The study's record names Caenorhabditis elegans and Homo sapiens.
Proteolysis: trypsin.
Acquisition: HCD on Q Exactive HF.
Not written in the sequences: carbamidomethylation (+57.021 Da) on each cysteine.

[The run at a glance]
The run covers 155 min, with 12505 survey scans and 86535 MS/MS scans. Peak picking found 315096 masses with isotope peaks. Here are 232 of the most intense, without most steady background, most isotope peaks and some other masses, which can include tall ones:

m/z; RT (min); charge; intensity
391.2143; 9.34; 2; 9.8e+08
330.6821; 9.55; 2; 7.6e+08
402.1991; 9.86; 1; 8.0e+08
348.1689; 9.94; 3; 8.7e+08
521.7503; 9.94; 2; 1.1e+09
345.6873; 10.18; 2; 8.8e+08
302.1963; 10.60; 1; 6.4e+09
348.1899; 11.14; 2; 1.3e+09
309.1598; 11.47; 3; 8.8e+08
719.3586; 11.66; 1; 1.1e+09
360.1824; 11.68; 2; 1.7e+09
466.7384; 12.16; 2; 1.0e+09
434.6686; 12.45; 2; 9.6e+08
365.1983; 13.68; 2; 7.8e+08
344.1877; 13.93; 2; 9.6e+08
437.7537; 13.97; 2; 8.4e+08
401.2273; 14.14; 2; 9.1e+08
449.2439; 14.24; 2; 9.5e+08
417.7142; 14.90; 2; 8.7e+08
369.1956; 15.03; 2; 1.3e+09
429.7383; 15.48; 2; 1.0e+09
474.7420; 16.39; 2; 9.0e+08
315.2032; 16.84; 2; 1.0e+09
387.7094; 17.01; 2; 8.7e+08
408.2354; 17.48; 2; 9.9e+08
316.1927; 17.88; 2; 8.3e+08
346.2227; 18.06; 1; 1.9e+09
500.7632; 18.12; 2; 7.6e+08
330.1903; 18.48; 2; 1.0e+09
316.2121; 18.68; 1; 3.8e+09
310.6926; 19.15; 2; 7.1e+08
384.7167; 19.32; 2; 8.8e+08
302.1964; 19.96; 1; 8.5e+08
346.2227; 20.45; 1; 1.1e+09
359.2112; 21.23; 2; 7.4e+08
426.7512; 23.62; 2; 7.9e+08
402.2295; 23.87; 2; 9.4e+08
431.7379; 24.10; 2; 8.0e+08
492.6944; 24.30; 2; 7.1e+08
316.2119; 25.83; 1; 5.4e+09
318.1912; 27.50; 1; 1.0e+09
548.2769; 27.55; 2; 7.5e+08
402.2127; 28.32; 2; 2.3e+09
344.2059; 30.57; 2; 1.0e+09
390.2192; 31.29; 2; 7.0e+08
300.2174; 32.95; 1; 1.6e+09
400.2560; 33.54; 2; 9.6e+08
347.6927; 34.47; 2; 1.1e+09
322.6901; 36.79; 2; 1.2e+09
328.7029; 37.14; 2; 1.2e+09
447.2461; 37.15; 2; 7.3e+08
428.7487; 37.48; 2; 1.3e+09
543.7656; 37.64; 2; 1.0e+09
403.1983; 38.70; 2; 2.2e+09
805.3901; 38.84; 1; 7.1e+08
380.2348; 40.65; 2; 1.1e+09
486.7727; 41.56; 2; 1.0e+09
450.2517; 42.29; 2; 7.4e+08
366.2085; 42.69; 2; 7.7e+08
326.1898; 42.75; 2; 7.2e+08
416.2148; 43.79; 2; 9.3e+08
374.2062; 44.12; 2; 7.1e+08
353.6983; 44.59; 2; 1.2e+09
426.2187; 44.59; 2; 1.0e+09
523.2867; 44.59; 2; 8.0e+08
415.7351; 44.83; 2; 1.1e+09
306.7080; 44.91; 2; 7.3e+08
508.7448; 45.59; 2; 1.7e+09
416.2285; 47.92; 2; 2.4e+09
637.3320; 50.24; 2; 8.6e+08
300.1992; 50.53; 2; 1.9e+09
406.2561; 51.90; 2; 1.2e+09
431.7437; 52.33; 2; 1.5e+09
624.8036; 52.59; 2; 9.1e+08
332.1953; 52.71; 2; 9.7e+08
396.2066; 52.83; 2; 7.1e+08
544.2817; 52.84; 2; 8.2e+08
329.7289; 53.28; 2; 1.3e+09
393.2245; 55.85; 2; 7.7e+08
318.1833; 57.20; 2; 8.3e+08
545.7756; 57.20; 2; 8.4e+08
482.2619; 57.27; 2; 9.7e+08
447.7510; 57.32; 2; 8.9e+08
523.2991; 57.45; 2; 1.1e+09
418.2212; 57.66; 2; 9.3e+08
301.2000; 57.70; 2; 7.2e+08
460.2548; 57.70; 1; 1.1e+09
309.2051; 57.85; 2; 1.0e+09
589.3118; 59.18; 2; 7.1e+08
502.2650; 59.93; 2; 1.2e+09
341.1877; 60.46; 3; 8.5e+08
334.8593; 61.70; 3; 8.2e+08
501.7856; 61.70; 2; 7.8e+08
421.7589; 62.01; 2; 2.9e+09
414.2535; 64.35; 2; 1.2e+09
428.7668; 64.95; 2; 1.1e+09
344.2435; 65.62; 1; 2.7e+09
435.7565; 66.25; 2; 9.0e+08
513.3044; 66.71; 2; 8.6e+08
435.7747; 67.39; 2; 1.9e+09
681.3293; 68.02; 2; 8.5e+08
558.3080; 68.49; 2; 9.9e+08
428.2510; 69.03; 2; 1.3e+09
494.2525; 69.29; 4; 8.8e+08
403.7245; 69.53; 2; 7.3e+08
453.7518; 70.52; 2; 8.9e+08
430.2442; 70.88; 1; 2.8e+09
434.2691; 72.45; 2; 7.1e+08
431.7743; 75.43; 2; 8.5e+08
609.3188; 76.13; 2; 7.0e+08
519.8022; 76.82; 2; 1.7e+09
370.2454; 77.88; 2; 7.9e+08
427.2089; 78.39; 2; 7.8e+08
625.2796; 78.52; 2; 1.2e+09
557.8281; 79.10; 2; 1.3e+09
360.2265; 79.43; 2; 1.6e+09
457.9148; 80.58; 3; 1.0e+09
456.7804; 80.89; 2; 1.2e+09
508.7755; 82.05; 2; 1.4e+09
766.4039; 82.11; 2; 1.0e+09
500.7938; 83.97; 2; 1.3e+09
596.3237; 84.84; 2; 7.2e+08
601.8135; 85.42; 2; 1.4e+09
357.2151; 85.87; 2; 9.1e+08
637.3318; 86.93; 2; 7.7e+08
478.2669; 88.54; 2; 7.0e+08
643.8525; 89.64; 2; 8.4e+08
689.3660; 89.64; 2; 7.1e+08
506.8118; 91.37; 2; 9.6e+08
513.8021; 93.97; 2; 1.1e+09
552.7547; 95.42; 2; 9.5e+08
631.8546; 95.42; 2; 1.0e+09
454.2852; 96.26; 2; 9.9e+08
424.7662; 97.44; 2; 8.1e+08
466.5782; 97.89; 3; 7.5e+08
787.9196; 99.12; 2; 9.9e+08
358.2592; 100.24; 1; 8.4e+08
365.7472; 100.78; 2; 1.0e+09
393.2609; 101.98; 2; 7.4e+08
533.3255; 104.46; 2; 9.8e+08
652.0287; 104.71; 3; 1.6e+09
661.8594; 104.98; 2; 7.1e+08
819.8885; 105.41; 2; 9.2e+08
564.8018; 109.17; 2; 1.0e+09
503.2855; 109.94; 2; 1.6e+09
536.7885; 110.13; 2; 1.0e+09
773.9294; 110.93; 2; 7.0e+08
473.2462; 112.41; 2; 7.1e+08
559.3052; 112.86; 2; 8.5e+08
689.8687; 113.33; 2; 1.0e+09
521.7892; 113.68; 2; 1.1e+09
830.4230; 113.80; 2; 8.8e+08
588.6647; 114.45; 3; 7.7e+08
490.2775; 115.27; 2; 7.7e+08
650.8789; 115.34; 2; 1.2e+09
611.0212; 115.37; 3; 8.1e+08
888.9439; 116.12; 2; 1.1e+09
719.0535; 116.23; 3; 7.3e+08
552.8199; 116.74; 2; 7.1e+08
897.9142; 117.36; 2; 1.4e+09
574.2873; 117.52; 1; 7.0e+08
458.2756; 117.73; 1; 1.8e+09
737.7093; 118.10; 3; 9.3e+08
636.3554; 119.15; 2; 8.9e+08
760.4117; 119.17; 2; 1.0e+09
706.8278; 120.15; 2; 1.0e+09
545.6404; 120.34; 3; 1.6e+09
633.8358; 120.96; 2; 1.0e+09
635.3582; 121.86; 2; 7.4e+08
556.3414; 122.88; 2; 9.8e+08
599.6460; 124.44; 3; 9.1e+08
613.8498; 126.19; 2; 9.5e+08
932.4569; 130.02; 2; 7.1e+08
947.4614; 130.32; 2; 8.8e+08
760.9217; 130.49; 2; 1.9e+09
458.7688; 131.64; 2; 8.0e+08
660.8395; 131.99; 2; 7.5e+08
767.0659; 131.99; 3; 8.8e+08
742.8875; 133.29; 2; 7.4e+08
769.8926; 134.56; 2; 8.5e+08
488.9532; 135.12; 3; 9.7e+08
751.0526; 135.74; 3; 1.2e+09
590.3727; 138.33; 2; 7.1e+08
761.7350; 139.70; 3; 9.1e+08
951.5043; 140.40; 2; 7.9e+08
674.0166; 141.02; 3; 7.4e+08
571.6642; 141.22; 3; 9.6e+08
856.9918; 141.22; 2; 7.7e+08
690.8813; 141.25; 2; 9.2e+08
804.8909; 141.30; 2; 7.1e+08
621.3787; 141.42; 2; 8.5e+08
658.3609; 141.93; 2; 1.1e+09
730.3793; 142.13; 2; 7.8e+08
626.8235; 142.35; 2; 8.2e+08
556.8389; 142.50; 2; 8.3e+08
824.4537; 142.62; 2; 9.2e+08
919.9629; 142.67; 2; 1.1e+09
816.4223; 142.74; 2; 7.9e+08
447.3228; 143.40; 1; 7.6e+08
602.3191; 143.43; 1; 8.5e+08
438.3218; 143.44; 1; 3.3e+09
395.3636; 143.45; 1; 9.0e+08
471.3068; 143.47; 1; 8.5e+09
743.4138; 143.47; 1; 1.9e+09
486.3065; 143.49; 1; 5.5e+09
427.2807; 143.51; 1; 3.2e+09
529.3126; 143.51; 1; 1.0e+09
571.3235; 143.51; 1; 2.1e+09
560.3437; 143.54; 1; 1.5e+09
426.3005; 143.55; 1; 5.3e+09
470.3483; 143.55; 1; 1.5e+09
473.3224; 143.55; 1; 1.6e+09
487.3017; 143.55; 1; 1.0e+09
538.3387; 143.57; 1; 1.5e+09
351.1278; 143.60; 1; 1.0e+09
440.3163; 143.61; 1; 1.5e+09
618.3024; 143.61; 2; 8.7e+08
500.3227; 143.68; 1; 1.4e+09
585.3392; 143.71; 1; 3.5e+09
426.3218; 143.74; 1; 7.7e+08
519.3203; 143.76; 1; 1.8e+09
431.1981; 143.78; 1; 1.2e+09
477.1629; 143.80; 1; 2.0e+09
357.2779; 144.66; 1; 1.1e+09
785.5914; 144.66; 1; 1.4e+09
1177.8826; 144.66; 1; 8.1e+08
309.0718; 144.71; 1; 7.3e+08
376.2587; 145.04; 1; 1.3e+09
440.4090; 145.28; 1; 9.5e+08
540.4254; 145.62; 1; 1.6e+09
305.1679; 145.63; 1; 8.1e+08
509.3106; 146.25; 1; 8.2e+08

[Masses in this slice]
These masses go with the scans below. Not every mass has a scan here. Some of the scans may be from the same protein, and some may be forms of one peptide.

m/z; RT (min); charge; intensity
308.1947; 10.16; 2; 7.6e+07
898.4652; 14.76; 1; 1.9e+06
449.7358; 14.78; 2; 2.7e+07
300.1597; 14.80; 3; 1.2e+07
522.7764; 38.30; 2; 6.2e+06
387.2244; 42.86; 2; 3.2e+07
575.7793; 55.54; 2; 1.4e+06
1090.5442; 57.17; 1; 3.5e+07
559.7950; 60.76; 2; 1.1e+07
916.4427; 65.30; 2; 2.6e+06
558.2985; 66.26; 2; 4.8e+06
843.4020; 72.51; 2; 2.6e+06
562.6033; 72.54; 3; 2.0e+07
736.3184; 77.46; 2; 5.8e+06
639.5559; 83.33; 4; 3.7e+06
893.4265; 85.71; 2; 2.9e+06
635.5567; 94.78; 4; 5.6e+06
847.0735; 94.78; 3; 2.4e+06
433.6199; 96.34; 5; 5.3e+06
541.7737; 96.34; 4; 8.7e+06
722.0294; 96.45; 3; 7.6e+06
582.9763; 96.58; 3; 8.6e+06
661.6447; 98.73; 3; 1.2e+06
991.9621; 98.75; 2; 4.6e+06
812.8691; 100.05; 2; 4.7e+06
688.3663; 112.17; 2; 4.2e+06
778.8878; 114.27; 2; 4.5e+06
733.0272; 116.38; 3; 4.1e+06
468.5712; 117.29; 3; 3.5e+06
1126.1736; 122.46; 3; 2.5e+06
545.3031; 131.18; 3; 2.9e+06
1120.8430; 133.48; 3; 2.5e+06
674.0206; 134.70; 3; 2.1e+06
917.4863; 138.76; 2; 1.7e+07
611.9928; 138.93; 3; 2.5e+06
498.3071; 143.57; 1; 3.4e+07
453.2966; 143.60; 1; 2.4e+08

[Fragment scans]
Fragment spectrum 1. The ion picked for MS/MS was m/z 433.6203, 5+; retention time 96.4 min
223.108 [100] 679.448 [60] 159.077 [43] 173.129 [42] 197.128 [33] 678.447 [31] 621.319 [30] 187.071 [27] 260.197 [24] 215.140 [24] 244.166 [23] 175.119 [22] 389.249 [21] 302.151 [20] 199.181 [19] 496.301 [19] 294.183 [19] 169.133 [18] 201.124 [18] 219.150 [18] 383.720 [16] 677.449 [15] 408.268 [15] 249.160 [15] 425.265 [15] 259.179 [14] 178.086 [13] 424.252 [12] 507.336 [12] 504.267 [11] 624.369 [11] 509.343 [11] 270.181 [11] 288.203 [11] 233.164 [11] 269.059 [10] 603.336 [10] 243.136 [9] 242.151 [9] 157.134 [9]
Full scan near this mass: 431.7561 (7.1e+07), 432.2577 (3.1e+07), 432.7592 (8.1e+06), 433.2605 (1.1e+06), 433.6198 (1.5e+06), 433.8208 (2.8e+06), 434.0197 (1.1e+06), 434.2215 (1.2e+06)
Leading candidate: SYLEEHLGHSIASHVDELK (tentative)
From: Large ribosomal subunit protein mL49 (mrpl-49, Q21939), if the peptide is right
Labelled peaks:
223.108  a2
260.197  y2
504.267  y4
603.336  y5

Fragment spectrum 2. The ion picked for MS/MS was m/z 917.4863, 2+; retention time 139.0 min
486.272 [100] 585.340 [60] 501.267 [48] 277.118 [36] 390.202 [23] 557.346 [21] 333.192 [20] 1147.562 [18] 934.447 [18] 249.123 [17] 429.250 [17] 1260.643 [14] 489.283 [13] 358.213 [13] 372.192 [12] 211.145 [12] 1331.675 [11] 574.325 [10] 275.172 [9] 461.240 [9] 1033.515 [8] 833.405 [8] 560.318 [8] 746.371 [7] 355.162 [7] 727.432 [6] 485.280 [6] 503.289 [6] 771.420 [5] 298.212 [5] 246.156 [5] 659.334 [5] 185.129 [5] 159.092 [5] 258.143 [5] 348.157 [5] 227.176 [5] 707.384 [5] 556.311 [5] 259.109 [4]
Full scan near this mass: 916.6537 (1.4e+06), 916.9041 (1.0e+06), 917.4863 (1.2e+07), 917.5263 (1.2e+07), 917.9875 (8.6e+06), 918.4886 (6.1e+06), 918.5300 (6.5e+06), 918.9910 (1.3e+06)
Leading candidate: EFLLAINVTSSGTPEQK (firm)
From: Neuronal calcium sensor 2 (ncs-2, P36609)
Labelled peaks:
185.129  internal LA
227.176  internal LL
249.123  a2
258.143  y2-NH3
259.109  b2-H2O
275.172  y2
277.118  b2
298.212  internal LLA
355.162  internal PEQ
372.192  b3-H2O
390.202  b3
485.280  b4-H2O
501.267  y4
503.289  b4
556.311  b5-H2O
574.325  b5
659.334  y6
746.371  y7
833.405  y8
934.447  y9
1033.515  y10
1147.562  y11
1260.643  y12
1331.675  y13

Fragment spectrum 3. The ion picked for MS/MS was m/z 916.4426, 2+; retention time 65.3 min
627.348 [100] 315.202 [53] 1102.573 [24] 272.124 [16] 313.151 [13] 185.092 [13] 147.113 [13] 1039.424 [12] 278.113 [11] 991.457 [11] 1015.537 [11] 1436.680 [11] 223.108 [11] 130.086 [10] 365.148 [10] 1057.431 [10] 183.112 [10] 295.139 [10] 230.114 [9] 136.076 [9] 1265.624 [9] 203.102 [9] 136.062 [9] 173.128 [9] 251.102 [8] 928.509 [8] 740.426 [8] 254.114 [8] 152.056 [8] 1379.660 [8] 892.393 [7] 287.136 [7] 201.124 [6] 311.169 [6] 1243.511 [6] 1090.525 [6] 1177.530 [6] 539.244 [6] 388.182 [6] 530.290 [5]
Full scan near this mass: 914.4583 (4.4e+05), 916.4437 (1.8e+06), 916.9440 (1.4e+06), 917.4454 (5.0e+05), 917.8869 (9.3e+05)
Leading candidate: TTSYNYSSSTIPSQPAK (firm)
From: Zasp-like motif domain-containing protein (pqn-22, H2KZA3)
Labelled peaks:
130.086  y1-NH3
136.076  immonium Y
147.113  y1
185.092  b2-H2O
201.124  y2-NH3
203.102  b2
223.108  internal SY-CO
251.102  internal SY
272.124  b3-H2O
278.113  internal YN
295.139  internal PSQ-H2O
313.151  internal PSQ
315.202  y3
365.148  internal SYN
530.290  y5
627.348  y6
740.426  y7
928.509  y9
1015.537  y10
1102.573  y11
1265.624  y12
1379.660  y13

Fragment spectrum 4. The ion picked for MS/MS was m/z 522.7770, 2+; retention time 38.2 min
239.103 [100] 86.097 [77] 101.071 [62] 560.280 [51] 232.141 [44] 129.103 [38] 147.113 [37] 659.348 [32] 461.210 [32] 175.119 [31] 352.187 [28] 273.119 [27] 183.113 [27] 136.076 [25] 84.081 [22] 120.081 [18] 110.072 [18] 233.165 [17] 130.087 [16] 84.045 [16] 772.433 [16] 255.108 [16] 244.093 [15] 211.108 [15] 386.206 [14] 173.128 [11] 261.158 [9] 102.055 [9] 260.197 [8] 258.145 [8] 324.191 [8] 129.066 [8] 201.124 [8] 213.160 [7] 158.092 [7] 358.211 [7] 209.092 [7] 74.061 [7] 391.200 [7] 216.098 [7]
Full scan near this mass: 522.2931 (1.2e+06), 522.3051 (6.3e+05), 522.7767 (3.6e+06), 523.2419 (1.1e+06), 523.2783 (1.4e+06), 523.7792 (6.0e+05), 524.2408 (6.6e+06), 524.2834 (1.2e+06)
Leading candidate: GSQLVVGGDGR (firm)
From: phosphoglucomutase (alpha-D-glucose-1,6-bisphosphate-dependent) (pgm-1, Q21742)
Labelled peaks:
84.045  immonium Q-NH3
86.097  immonium L/I
101.071  immonium Q
158.092  y1-NH3
175.119  y1
232.141  y2
255.108  b3-H2O
273.119  b3
358.211  a4
386.206  b4
461.210  y5
560.280  y6
659.348  y7
772.433  y8

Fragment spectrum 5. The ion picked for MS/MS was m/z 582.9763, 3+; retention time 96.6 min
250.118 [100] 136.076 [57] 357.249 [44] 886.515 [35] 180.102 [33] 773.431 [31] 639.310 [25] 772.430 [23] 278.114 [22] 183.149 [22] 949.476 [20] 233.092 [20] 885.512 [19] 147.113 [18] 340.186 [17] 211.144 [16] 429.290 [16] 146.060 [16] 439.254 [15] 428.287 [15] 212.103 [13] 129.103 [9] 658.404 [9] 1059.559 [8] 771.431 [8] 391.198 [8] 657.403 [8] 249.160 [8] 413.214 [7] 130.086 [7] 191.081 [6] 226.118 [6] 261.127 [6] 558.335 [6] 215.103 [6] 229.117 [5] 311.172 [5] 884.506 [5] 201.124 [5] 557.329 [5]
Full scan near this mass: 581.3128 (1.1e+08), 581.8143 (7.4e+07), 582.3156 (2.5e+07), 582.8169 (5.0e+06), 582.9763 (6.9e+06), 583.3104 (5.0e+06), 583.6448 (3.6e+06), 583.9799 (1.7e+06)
Leading candidate: LM[Oxidation]PIEVVPNVPEHEK (good)
From: Large ribosomal subunit protein mL49 (mrpl-49, Q21939)
Labelled peaks:
129.103  y1-H2O
130.086  y1-NH3
147.113  y1
261.127  b2
413.214  y3
639.310  y5
949.476  y8

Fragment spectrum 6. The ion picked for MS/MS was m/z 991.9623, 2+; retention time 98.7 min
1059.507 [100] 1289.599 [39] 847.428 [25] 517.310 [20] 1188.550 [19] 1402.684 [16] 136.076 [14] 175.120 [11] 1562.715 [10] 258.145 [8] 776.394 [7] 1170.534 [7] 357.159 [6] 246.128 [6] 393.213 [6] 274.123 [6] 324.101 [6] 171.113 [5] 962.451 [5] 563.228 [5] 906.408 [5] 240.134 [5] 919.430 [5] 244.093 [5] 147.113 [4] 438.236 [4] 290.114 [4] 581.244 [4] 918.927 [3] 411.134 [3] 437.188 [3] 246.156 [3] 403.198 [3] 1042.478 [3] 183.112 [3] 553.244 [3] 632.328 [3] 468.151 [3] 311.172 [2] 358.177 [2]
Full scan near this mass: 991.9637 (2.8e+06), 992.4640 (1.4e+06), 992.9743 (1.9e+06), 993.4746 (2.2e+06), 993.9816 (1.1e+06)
Leading candidate: LGSYCLTEPDAGSDAASIR (firm)
From: Isobutyryl-CoA dehydrogenase, mitochondrial (acdh-9, Q95YB2)
Labelled peaks:
136.076  immonium Y
171.113  b2
175.120  y1
240.134  b3-H2O
244.093  internal DAG
246.128  internal CL-CO
258.145  b3
274.123  internal CL
324.101  internal YC
403.198  b4-H2O
411.134  internal SYC
437.188  internal YCL
517.310  y5
553.244  a5
563.228  b5-H2O
581.244  b5
776.394  y8
847.428  y9
906.408  b8-H2O
962.451  y10
1042.478  y11-NH3
1059.507  y11
1170.534  y12-H2O
1188.550  y12
1289.599  y13
1402.684  y14
1562.715  y15

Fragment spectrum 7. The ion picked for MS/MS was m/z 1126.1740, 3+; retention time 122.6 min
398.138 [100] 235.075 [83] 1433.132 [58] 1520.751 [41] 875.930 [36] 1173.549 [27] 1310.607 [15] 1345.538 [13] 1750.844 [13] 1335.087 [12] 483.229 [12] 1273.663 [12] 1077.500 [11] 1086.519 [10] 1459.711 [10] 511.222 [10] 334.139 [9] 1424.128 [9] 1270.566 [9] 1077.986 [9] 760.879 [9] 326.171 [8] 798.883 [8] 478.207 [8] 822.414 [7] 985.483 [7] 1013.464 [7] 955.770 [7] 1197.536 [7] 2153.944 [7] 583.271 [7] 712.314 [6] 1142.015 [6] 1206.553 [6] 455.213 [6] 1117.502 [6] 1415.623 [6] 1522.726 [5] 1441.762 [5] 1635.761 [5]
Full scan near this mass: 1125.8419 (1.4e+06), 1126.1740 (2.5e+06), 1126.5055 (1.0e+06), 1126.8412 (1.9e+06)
Leading candidate: SM[Oxidation]YLPVEEQEGASSSEDPLHSTYTSTATWR selected as M+1 (firm)
From: CRAL-TRIO domain-containing protein T23G5.2 (T23G5.2, Q03606)
Labelled peaks:
235.075  b2
326.171  internal PVE
334.139  b3-CH4SO
398.138  b3
455.213  internal PVEE
483.229  a4
511.222  b4
583.271  internal PVEEQ
712.314  internal PVEEQE
760.879  y13++
822.414  y7
985.483  y8
1013.464  y18++
1077.500  y20++
1086.519  y9
1142.015  y21++
1173.549  y10
1197.536  y22-NH3++
1270.566  y23++
1310.607  y11
1335.087  y24++
1424.128  y26-H2O++
1433.132  y26++
1520.751  y13
1635.761  y14
2153.944  y20

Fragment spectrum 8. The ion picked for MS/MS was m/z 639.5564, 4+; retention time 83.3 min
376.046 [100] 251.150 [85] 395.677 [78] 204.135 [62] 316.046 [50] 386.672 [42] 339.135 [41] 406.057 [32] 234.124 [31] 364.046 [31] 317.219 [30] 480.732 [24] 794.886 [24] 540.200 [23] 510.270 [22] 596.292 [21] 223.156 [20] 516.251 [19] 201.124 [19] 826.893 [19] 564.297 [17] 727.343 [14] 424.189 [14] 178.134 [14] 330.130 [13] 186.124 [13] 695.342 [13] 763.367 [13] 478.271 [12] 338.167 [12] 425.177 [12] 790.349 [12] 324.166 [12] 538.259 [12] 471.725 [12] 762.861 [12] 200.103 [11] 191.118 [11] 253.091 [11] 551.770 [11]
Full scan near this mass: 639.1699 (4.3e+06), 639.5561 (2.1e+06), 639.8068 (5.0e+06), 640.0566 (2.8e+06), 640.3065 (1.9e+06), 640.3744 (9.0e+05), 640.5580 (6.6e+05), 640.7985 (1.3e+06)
Leading candidate: LHTGEHDLGAAFDGDGDRNM[Oxidation]ILGK (firm)
From: phosphoglucomutase (alpha-D-glucose-1,6-bisphosphate-dependent) (pgm-1, Q21742)
Labelled peaks:
186.124  y2-H2O
200.103  internal GAA
204.135  y2
223.156  a2
251.150  b2
253.091  internal HD
317.219  y3
338.167  b6++
386.672  b7-H2O++
395.677  b7++
425.177  internal HTGE
471.725  b9-H2O++
478.271  y9-CH4SO++
480.732  b9++
510.270  y9++
516.251  b10++
538.259  b5
551.770  b11++
564.297  y11-CH4SO++
596.292  y11++
695.342  y13-CH4SO++
727.343  y13++
762.861  y14++
763.367  y14++ isotope
790.349  b7
794.886  y16-CH4SO++
826.893  y16++

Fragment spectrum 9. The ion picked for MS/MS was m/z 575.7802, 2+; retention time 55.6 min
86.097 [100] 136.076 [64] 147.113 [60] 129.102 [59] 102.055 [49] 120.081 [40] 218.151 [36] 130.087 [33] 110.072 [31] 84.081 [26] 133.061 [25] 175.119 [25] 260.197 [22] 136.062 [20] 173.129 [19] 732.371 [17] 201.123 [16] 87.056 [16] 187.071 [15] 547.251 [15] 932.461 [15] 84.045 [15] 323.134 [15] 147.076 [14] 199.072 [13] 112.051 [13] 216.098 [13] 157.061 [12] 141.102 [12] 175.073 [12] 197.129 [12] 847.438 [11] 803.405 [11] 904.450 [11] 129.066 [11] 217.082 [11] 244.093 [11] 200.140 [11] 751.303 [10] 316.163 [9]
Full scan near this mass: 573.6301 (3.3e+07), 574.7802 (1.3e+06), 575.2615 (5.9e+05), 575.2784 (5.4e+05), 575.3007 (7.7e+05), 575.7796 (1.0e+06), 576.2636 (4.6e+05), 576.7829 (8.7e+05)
Leading candidate: SSESEIEELK (good)
From: GRIP domain-containing protein (golg-4, A0A3P6PCP8)
Labelled peaks:
84.045  immonium E-H2O
84.081  immonium K-NH3
86.097  immonium L/I
102.055  immonium E
129.102  y1-H2O
130.087  y1-NH3
147.076  a2
147.113  y1
157.061  b2-H2O
175.073  b2
260.197  y2
847.438  y7

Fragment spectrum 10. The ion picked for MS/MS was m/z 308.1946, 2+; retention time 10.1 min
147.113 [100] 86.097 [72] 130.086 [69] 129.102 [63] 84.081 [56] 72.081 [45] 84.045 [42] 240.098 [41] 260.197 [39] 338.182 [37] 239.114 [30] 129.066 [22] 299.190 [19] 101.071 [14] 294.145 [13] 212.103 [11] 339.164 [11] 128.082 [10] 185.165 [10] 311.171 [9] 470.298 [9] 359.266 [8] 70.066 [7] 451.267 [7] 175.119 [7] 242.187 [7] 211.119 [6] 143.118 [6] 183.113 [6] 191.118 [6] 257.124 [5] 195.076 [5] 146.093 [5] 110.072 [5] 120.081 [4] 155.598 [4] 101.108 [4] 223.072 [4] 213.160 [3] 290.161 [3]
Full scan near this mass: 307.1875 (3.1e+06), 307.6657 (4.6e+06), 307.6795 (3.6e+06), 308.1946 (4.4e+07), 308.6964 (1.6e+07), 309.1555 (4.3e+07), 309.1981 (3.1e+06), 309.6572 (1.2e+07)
Leading candidate: unidentified

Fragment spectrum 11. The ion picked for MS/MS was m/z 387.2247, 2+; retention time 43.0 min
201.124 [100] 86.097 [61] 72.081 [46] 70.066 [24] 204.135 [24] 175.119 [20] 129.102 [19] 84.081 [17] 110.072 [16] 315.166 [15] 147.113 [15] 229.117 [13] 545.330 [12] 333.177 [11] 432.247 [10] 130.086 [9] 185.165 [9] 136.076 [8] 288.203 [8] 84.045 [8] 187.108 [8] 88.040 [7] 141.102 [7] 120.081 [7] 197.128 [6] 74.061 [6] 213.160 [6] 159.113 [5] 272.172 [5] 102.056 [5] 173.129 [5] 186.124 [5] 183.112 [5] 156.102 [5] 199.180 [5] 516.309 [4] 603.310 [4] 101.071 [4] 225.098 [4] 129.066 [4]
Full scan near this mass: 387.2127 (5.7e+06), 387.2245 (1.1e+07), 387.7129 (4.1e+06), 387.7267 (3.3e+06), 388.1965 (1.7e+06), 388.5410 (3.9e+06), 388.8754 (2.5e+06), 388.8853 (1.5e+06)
Leading candidate: DIIVEGK (fair) / VELVEGK (speculative)
More than one sequence is compatible with the scan.
Labelled peaks (best match):
72.081  immonium V
84.045  immonium E-H2O
84.081  immonium K-NH3
86.097  immonium L/I
88.040  a1
102.056  immonium E
129.102  y1-H2O
130.086  y1-NH3
147.113  y1
185.165  internal IV-CO
186.124  y2-H2O
187.108  y2-NH3
201.124  a2
204.135  y2
213.160  internal IV
229.117  b2
315.166  y3-H2O
333.177  y3
432.247  y4
545.330  y5

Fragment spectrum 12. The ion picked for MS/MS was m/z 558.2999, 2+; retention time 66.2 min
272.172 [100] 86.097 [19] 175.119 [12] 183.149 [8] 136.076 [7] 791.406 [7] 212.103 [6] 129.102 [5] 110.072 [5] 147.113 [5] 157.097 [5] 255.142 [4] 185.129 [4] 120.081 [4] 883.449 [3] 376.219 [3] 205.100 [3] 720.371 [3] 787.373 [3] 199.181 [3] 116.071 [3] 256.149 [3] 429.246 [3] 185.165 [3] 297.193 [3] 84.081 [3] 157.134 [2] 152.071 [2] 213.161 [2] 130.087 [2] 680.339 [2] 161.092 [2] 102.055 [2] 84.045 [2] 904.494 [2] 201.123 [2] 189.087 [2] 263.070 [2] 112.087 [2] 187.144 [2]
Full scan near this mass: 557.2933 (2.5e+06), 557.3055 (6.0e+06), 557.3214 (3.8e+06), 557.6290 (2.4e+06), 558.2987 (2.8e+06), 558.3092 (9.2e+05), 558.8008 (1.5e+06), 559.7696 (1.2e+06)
Leading candidate: GGPIACAIGATK (good)
From: cathepsin X (cpz-2, P92005)
Labelled peaks:
84.081  immonium K-NH3
86.097  immonium L/I
129.102  y1-H2O
130.087  y1-NH3
147.113  y1
212.103  b3
376.219  y4
720.371  y7
791.406  y8
904.494  y9

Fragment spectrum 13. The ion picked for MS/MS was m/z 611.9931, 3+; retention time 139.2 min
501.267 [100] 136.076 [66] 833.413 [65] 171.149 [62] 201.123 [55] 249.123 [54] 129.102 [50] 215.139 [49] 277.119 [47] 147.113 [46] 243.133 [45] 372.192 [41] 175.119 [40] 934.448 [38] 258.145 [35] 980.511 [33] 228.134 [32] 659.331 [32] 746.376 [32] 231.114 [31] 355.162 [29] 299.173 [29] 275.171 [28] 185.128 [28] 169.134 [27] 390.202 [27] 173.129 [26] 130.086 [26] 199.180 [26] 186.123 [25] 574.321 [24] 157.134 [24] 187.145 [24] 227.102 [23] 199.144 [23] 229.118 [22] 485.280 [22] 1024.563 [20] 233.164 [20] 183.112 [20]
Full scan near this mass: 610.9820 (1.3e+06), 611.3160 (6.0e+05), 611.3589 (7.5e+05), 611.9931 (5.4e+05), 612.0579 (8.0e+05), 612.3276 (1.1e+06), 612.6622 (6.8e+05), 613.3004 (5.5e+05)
Same neutral mass as scan 2, at another charge and at about the same time. Recurring here: that scan's b2, b3, b5, y2, y4, y6, y7 and y9.
Leading candidate: EFLLAINVTSSGTPEQK (firm)
From: Neuronal calcium sensor 2 (ncs-2, P36609)
Labelled peaks:
129.102  y1-H2O
130.086  y1-NH3
147.113  y1
157.134  internal LA-CO
173.129  internal VT-CO
183.112  internal VT-H2O
185.128  internal LA
201.123  internal VT
227.102  internal PE
228.134  internal IN
249.123  a2
258.145  y2-NH3
275.171  y2
277.119  b2
299.173  internal AIN
355.162  internal PEQ
372.192  b3-H2O
390.202  b3
485.280  b4-H2O
501.267  y4
574.321  b5
659.331  y6
746.376  y7
934.448  y9

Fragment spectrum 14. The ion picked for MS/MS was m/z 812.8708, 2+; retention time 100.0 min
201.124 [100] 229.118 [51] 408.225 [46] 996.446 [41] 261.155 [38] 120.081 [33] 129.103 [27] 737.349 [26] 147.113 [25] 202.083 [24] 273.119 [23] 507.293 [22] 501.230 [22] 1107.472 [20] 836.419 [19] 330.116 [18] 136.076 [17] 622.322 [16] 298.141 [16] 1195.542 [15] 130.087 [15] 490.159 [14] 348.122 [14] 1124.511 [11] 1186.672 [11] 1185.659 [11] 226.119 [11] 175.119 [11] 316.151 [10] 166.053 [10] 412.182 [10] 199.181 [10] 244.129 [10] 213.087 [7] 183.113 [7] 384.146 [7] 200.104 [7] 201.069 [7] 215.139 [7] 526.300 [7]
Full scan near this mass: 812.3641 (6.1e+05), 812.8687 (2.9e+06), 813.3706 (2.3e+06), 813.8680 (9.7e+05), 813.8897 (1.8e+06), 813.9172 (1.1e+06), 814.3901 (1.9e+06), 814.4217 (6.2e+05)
Leading candidate: DLSNAQCVDDVFNK (firm)
From: Zasp-like motif domain-containing protein (pqn-22, H2KZA3)
Labelled peaks:
120.081  immonium F
129.103  y1-H2O
130.087  y1-NH3
147.113  y1
200.104  internal AQ
201.124  a2
202.083  internal SN
229.118  b2
244.129  y2-NH3
261.155  y2
273.119  internal SNA
298.141  b3-H2O
316.151  b3
408.225  y3
412.182  b4-H2O
490.159  internal CVDD
501.230  b5
507.293  y4
622.322  y5
737.349  y6
836.419  y7
996.446  y8
1107.472  y9-NH3
1124.511  y9
1195.542  y10

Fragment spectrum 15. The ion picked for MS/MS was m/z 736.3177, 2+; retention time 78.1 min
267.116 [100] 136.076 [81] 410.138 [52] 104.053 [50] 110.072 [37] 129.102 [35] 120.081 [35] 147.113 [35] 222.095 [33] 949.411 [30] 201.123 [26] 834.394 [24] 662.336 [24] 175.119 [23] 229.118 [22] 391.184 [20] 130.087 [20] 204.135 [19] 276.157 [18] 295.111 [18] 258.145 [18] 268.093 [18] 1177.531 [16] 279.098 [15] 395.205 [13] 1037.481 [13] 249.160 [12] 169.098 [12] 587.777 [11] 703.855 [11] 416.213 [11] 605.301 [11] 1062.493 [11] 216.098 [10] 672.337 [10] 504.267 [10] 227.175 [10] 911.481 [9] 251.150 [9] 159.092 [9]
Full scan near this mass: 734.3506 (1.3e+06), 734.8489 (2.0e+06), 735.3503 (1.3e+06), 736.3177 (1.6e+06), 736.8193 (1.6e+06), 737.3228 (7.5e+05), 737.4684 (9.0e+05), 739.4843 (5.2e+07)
Leading candidate: MYDIDGN[Deamidated]GTIDEK (firm)
From: Neuronal calcium sensor 2 (ncs-2, P36609)
Labelled peaks:
104.053  immonium M
129.102  y1-H2O
130.087  y1-NH3
136.076  immonium Y
147.113  y1
201.123  internal DI-CO
229.118  internal DI
258.145  y2-H2O
267.116  a2
276.157  y2
279.098  internal YD
295.111  b2
391.184  y3
410.138  b3
504.267  y4
662.336  y6
834.394  y8
949.411  y9
1062.493  y10
1177.531  y11

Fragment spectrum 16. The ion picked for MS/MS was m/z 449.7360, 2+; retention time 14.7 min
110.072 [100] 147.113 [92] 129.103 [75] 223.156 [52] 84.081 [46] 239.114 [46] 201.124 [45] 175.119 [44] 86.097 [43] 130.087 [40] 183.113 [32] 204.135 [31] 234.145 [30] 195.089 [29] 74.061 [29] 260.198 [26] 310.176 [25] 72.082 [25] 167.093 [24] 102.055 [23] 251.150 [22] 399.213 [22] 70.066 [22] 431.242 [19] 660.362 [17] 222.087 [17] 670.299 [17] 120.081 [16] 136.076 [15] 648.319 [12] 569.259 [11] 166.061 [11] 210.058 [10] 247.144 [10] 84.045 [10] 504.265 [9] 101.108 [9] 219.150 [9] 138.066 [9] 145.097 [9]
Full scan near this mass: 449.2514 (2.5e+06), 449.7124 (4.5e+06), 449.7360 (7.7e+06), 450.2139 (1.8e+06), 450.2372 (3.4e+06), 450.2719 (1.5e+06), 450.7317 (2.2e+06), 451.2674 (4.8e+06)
Leading candidate: HIADEVSK (good)
From: 26S proteasome non-ATPase regulatory subunit 14 (rpn-11, O76577)
Labelled peaks:
72.082  immonium V
84.045  immonium E-H2O
84.081  immonium K-NH3
86.097  immonium L/I
101.108  immonium K
102.055  immonium E
110.072  immonium H
129.103  y1-H2O
130.087  y1-NH3
147.113  y1
223.156  a2
234.145  y2
251.150  b2
648.319  y6

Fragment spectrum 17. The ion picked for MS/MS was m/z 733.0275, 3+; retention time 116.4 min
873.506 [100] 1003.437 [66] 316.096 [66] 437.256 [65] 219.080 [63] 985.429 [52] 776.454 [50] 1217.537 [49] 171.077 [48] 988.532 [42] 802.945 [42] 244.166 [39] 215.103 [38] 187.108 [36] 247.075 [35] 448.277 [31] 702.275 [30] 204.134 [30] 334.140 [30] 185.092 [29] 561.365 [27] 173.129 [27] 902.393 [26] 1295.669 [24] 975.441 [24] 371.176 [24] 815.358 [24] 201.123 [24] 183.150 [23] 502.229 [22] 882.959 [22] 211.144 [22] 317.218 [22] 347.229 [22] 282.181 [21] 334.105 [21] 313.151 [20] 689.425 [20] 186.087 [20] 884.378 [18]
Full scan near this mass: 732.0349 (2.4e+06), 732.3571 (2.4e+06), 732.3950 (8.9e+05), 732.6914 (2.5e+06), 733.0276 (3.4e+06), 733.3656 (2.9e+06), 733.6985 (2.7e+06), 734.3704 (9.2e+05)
Leading candidate: DMSVCPLVGGHEGAGSVVQIGK (good)
From: Alcohol dehydrogenase 1 (adh-1, Q17334)
Labelled peaks:
186.087  internal GAG
187.108  y2-NH3
204.134  y2
219.080  a2
247.075  b2
316.096  b3-H2O
317.218  y3
334.105  b3
371.176  internal CPL
802.945  y17++
882.959  y18++
1295.669  y14

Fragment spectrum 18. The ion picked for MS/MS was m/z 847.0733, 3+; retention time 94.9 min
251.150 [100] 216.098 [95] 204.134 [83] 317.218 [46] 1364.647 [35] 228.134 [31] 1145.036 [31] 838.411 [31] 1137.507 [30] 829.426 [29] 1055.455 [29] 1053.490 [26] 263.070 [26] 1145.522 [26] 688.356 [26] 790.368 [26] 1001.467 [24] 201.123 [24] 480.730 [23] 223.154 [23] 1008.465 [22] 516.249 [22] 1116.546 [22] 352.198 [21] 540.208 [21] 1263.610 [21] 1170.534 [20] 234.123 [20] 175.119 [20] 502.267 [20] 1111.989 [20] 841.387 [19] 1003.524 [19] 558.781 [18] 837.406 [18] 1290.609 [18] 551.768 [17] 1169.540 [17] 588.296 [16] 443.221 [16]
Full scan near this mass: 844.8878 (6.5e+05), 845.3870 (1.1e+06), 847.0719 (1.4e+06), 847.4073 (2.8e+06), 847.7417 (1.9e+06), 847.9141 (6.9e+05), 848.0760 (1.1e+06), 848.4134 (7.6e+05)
Against scan 8, this peptide measures about 16.00 Da lighter. The peaks in common include that scan's b2, b9++, b10++, b11++, y2 and y3. Shifted by that mass, divided by the ion's charge: scan 8's y9++ to 502.267, y11++ to 588.296.
Leading candidate: LHTGEHDLGAAFDGDGDRNMILGK (firm)
From: phosphoglucomutase (alpha-D-glucose-1,6-bisphosphate-dependent) (pgm-1, Q21742)
Labelled peaks:
204.134  y2
223.154  a2
251.150  b2
317.218  y3
352.198  b3
480.730  b9++
502.267  y9++
516.249  b10++
551.768  b11++
588.296  y11++
1001.467  y19++
1055.455  b20++
1111.989  b21++
1145.036  y22++
1290.609  y12

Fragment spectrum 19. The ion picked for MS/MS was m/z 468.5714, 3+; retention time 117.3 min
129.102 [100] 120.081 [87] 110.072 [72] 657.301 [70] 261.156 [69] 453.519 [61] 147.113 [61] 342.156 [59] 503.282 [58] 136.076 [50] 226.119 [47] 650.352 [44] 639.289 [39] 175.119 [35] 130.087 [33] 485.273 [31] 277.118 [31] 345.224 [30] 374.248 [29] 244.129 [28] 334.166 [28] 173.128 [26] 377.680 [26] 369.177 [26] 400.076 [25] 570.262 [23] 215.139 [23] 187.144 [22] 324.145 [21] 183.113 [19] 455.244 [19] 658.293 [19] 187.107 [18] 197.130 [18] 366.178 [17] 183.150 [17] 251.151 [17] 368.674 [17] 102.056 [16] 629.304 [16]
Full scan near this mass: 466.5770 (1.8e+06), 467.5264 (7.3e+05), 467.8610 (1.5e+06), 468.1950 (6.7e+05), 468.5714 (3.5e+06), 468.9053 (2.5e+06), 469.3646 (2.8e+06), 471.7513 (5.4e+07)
Leading candidate: GFHLDSPFELNK (firm)
From: cathepsin X (cpz-2, P92005)
Labelled peaks:
102.056  immonium E
110.072  immonium H
120.081  immonium F
129.102  y1-H2O
130.087  y1-NH3
147.113  y1
244.129  y2-NH3
251.151  internal HL
261.156  y2
277.118  internal FE
324.145  b3-H2O
342.156  b3
366.178  internal HLD
368.674  b7-H2O++
377.680  b7++
455.244  b4
485.273  y4-H2O
503.282  y4
570.262  b5
629.304  b11++
639.289  b6-H2O
650.352  y5
657.301  b6

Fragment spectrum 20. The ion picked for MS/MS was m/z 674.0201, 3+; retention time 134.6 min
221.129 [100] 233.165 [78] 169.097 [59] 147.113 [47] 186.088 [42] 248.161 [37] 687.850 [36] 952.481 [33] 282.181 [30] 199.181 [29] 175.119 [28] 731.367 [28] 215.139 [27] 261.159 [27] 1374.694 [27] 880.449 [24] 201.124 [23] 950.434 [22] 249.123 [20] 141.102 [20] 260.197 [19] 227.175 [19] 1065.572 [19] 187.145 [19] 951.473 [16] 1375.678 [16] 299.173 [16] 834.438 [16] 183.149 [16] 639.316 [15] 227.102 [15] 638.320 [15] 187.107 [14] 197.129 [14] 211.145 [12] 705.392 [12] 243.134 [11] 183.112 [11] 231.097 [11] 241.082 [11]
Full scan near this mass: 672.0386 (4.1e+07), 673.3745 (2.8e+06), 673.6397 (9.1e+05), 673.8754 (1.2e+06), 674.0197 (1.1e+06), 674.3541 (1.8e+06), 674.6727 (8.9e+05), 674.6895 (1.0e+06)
Leading candidate: unidentified

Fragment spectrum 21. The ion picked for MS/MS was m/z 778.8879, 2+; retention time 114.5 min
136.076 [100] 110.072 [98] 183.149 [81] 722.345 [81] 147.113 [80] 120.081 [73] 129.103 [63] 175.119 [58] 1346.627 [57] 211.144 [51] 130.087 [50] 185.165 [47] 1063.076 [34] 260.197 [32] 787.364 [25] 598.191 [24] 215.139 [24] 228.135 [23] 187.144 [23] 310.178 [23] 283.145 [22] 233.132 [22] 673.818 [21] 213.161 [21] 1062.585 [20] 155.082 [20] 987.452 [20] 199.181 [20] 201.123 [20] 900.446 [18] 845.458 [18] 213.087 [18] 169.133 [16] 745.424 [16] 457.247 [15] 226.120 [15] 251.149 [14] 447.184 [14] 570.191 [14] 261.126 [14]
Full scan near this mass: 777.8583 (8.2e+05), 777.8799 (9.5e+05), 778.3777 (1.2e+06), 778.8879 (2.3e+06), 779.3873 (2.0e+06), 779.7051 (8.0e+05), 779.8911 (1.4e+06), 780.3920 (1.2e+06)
Leading candidate: LPPGYELGGTDFYK (firm)
From: Zasp-like motif domain-containing protein (pqn-22, H2KZA3)
Labelled peaks:
120.081  immonium F
129.103  y1-H2O
130.087  y1-NH3
136.076  immonium Y
147.113  y1
155.082  internal PG
183.149  a2
211.144  b2
228.135  internal LGG
310.178  y2
457.247  y3
673.818  y12++
722.345  y13++
787.364  y7
900.446  y8
1346.627  y12

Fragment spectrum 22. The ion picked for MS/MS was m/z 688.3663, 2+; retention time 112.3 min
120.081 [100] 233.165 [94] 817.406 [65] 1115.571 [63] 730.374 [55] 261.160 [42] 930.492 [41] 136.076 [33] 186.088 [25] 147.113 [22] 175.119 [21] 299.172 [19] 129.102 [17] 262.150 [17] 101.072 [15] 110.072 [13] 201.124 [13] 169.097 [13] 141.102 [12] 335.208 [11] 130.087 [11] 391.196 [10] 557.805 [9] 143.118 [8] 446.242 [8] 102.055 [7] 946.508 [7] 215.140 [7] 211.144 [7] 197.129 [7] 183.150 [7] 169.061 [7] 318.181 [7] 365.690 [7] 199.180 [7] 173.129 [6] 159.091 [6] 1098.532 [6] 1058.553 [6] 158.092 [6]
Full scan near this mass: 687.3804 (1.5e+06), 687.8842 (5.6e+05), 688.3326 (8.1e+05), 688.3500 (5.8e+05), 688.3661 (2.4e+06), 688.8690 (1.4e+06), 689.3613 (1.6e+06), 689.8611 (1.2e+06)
Leading candidate: FLGQLSPLEESR (firm)
From: CRAL-TRIO domain-containing protein T23G5.2 (T23G5.2, Q03606)
Labelled peaks:
101.072  immonium Q
102.055  immonium E
120.081  immonium F
158.092  y1-NH3
173.129  internal LS-CO
175.119  y1
183.150  internal PL-CO
186.088  internal GQ
201.124  internal LS
211.144  internal PL
233.165  a2
261.160  b2
262.150  y2
299.172  internal LGQ
318.181  b3
365.690  y6++
391.196  y3
446.242  b4
730.374  y6
817.406  y7
930.492  y8
1058.553  y9
1098.532  y10-NH3
1115.571  y10

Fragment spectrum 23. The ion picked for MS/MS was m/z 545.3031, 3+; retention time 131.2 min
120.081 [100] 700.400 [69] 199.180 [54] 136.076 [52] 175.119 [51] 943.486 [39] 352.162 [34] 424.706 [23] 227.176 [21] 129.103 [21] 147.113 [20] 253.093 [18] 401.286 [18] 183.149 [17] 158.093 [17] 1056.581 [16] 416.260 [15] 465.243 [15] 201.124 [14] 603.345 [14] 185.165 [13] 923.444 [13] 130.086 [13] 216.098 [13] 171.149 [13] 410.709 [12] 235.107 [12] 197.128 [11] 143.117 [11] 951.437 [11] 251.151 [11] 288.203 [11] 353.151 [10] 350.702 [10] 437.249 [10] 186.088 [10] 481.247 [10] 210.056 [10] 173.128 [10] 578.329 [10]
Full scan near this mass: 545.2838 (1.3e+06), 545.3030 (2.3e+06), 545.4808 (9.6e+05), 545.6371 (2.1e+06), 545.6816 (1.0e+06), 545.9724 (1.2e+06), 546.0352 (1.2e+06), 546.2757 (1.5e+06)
Leading candidate: ILVDHLGADPSDLLR (firm)
From: phosphoglucomutase (alpha-D-glucose-1,6-bisphosphate-dependent) (pgm-1, Q21742)
Labelled peaks:
158.093  y1-NH3
175.119  y1
199.180  a2
227.176  b2
288.203  y2
350.702  y6++
352.162  internal VDH
401.286  y3
465.243  internal LVDH
578.329  b5
603.345  y5
700.400  y6
943.486  y9
1056.581  y10

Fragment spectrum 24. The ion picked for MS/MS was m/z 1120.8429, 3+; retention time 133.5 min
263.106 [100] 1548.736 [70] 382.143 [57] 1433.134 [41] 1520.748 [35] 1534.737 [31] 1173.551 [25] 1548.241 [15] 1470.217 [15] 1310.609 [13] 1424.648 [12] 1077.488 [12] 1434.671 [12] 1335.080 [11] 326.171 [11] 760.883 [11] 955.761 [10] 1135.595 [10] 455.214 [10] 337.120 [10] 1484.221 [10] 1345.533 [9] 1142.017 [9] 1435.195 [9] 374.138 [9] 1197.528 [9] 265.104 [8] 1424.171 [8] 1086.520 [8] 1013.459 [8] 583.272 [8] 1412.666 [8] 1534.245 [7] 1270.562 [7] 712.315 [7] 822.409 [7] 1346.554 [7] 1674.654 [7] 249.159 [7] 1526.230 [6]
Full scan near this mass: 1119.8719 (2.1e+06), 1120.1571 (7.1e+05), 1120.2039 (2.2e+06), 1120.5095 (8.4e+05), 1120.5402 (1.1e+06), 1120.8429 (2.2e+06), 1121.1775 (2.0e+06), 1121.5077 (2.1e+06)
Leading candidate: SMYLPVEEQEGASSSEDPLHSTYTSTATWR selected as M+1 (good)
From: CRAL-TRIO domain-containing protein T23G5.2 (T23G5.2, Q03606)
Labelled peaks:
326.171  internal PVE
382.143  b3
455.214  internal PVEE
583.272  internal PVEEQ
712.315  internal PVEEQE
760.883  y13++
822.409  y7
1013.459  y18++
1077.488  b9
1086.520  y9
1142.017  y21++
1173.551  y10
1197.528  y22-NH3++
1270.562  y23++
1310.609  y11
1335.080  y24++
1433.134  y26++
1520.748  y13

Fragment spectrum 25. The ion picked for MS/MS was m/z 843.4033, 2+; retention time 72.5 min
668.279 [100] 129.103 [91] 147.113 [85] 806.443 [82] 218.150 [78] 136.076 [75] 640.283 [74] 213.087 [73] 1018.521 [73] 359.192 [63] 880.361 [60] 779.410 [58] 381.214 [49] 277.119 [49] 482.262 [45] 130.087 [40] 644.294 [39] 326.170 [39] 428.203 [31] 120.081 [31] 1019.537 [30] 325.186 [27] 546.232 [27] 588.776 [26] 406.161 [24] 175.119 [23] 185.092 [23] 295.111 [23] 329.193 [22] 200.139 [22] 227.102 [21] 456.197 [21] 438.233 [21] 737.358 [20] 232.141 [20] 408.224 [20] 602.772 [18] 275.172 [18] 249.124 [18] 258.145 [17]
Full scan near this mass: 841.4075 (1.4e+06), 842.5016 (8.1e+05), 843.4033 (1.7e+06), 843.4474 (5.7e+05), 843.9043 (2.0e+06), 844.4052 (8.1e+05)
Leading candidate: PDFGGGHPDPNLTYAK (firm)
From: phosphoglucomutase (alpha-D-glucose-1,6-bisphosphate-dependent) (pgm-1, Q21742)
Labelled peaks:
120.081  immonium F
129.103  y1-H2O
130.087  y1-NH3
136.076  immonium Y
147.113  y1
185.092  a2
200.139  y2-H2O
213.087  b2
218.150  y2
325.186  internal PNL
381.214  y3
482.262  y4
546.232  b11++
602.772  b12++
640.283  a7
644.294  b13-H2O++
668.279  b7
737.358  y14++
806.443  y7
880.361  b9
1018.521  y9

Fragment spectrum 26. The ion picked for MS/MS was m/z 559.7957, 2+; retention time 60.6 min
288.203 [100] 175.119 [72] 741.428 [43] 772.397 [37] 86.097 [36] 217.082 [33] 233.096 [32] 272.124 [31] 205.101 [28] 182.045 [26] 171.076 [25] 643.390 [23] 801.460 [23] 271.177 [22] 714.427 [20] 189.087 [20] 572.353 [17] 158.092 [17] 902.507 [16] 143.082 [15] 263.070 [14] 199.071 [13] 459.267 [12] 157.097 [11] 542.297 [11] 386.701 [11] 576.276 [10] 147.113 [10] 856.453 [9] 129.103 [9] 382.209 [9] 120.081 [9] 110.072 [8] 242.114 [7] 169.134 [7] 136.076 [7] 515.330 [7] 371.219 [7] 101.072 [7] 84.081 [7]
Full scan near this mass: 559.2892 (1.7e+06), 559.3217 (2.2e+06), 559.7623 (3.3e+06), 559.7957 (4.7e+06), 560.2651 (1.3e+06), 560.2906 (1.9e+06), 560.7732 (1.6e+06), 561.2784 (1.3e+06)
Leading candidate: TDTSAALNIGR (firm)
From: Large ribosomal subunit protein uL18m (mrpl-18, P34378)
Labelled peaks:
86.097  immonium L/I
158.092  y1-NH3
175.119  y1
189.087  a2
199.071  b2-H2O
217.082  b2
459.267  y4
572.353  y5
643.390  y6
714.427  y7
801.460  y8
902.507  y9

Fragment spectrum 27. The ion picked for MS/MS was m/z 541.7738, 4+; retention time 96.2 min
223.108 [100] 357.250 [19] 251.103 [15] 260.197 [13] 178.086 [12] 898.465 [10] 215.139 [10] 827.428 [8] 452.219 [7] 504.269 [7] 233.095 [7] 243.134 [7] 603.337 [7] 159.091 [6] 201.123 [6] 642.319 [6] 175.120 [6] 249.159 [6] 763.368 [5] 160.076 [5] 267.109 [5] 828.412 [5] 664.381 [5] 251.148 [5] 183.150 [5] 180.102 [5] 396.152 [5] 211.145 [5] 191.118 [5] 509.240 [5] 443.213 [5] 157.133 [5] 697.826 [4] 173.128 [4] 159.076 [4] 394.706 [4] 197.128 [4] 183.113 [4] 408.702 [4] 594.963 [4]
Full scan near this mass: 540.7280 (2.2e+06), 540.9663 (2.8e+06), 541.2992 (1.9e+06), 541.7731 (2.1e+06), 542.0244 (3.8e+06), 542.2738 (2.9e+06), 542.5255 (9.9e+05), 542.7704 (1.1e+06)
Leading candidate: SYLEEHLGHSIASHVDELK (good)
From: Large ribosomal subunit protein mL49 (mrpl-49, Q21939)
Labelled peaks:
159.076  internal AS
173.128  internal SI-CO
183.113  internal SI-H2O
201.123  internal SI
215.139  internal LE-CO
223.108  a2
233.095  b2-H2O
243.134  internal LE
251.103  b2
260.197  y2
267.109  internal EH
396.152  internal EEH
504.269  y4
509.240  internal LEEH
603.337  y5
827.428  y7
898.465  y8

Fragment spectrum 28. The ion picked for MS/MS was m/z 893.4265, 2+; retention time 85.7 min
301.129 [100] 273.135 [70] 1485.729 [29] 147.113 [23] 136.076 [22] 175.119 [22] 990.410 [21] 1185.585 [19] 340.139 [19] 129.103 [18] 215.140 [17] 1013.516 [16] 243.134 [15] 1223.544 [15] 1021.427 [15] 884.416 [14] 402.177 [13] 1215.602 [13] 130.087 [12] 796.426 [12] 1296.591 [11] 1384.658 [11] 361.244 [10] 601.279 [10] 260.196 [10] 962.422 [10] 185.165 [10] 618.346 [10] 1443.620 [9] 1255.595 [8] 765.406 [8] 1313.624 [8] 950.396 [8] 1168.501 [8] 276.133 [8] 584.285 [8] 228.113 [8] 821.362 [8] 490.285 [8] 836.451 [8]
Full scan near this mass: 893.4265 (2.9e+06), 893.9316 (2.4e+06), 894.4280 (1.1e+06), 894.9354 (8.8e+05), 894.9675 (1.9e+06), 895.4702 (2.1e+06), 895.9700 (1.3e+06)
Leading candidate: HYTAQGYEAFQETLK (firm)
From: Thioredoxin domain-containing protein 17 (txdc-17, Q9BL27)
Labelled peaks:
129.103  y1-H2O
130.087  y1-NH3
136.076  immonium Y
147.113  y1
215.140  internal TL
260.196  y2
273.135  a2
276.133  internal FQ
301.129  b2
361.244  y3
402.177  b3
490.285  y4
584.285  y10-H2O++
601.279  b5
618.346  y5
765.406  y6
821.362  b7
836.451  y7
884.416  p-H2O++
950.396  b8
1021.427  b9
1168.501  b10
1185.585  y10
1296.591  y11-NH3
1313.624  y11
1384.658  y12
1485.729  y13

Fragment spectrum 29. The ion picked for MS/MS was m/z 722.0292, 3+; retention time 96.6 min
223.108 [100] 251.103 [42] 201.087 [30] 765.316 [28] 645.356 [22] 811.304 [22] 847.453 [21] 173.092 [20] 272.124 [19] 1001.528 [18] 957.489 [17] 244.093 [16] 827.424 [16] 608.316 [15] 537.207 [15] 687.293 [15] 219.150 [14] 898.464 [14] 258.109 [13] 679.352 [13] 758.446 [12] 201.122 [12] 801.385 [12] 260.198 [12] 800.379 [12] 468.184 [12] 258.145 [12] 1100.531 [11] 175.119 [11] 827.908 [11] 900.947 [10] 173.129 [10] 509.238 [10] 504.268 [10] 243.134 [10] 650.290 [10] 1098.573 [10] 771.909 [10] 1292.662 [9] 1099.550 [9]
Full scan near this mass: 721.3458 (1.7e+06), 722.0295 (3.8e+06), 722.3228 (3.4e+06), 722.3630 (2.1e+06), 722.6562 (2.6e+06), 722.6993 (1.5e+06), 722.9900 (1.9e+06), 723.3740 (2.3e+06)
The same neutral mass as scan 27, in a different charge state and at about the same time. The peaks in common include scan 27's b2, y2, y4, y7 and y8.
Leading candidate: SYLEEHLGHSIASHVDELK (firm)
From: Large ribosomal subunit protein mL49 (mrpl-49, Q21939)
Labelled peaks:
223.108  a2
251.103  b2
260.198  y2
504.268  y4
509.238  internal LEEH
771.909  y14++
827.424  y7
827.908  y15-NH3++
898.464  y8
900.947  y16++
957.489  y17++
1098.573  y10
1292.662  y12

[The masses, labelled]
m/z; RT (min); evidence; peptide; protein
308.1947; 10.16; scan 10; unassigned; -
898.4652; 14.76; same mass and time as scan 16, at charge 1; HIADEVSK; rpn-11
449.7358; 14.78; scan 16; HIADEVSK; rpn-11
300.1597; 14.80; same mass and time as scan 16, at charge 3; HIADEVSK; rpn-11
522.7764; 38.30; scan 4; GSQLVVGGDGR; pgm-1
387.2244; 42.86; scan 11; DIIVEGK (uncertain); -
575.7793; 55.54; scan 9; SSESEIEELK; golg-4
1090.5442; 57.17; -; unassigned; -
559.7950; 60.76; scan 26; TDTSAALNIGR; mrpl-18
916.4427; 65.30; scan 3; TTSYNYSSSTIPSQPAK; pqn-22
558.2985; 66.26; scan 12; GGPIACAIGATK; cpz-2
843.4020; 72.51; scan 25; PDFGGGHPDPNLTYAK; pgm-1
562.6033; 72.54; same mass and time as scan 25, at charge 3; PDFGGGHPDPNLTYAK; pgm-1
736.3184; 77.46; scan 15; MYDIDGN[Deamidated]GTIDEK; ncs-2
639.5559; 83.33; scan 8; LHTGEHDLGAAFDGDGDRNM[Oxidation]ILGK; pgm-1
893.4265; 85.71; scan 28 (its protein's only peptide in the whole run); HYTAQGYEAFQETLK; txdc-17 (rests on one peptide)
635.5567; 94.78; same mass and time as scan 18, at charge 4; LHTGEHDLGAAFDGDGDRNMILGK; pgm-1
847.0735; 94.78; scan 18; LHTGEHDLGAAFDGDGDRNMILGK; pgm-1
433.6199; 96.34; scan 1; SYLEEHLGHSIASHVDELK (uncertain); mrpl-49, if the peptide is right
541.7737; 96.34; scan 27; SYLEEHLGHSIASHVDELK; mrpl-49
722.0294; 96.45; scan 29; SYLEEHLGHSIASHVDELK; mrpl-49
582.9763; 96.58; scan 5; LM[Oxidation]PIEVVPNVPEHEK; mrpl-49
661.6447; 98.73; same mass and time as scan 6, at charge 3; LGSYCLTEPDAGSDAASIR; acdh-9
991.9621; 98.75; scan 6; LGSYCLTEPDAGSDAASIR; acdh-9
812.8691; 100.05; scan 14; DLSNAQCVDDVFNK; pqn-22
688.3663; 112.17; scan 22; FLGQLSPLEESR; T23G5.2
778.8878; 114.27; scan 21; LPPGYELGGTDFYK; pqn-22
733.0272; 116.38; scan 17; DMSVCPLVGGHEGAGSVVQIGK; adh-1
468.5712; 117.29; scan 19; GFHLDSPFELNK; cpz-2
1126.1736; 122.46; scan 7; SM[Oxidation]YLPVEEQEGASSSEDPLHSTYTSTATWR selected as M+1; T23G5.2
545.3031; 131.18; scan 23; ILVDHLGADPSDLLR; pgm-1
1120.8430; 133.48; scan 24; SMYLPVEEQEGASSSEDPLHSTYTSTATWR selected as M+1; T23G5.2
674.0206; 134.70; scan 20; unassigned; -
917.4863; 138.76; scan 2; EFLLAINVTSSGTPEQK; ncs-2
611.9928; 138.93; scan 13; EFLLAINVTSSGTPEQK; ncs-2
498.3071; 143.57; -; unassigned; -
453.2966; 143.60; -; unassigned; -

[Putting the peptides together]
- Scans 2, 13 and 15: 2 peptides of Neuronal calcium sensor 2 (ncs-2, P36609). These scans cover residues 86-102 and 109-121 of its 190 residues.
- Scans 3, 14 and 21: 3 peptides of Zasp-like motif domain-containing protein (pqn-22, H2KZA3). These scans cover residues 293-306, 954-970 and 1062-1075 of its 1165 residues.
- Scans 4, 8, 18, 23 and 25: 4 peptides of phosphoglucomutase (alpha-D-glucose-1,6-bisphosphate-dependent) (pgm-1, Q21742). These scans cover residues 54-64, 242-256, 261-276 and 282-305 of its 568 residues.
- Scans 5, 27 and 29: 2 peptides of Large ribosomal subunit protein mL49 (mrpl-49, Q21939). These scans cover residues 62-76 and 147-165 of its 187 residues. Scan 1 may belong here too.
- Scans 7, 22 and 24: 2 peptides of CRAL-TRIO domain-containing protein T23G5.2 (T23G5.2, Q03606). These scans cover residues 247-258 and 505-534 of its 719 residues.
- Scans 12 and 19: 2 peptides of cathepsin X (cpz-2, P92005). These scans cover residues 91-102 and 367-378 of its 467 residues.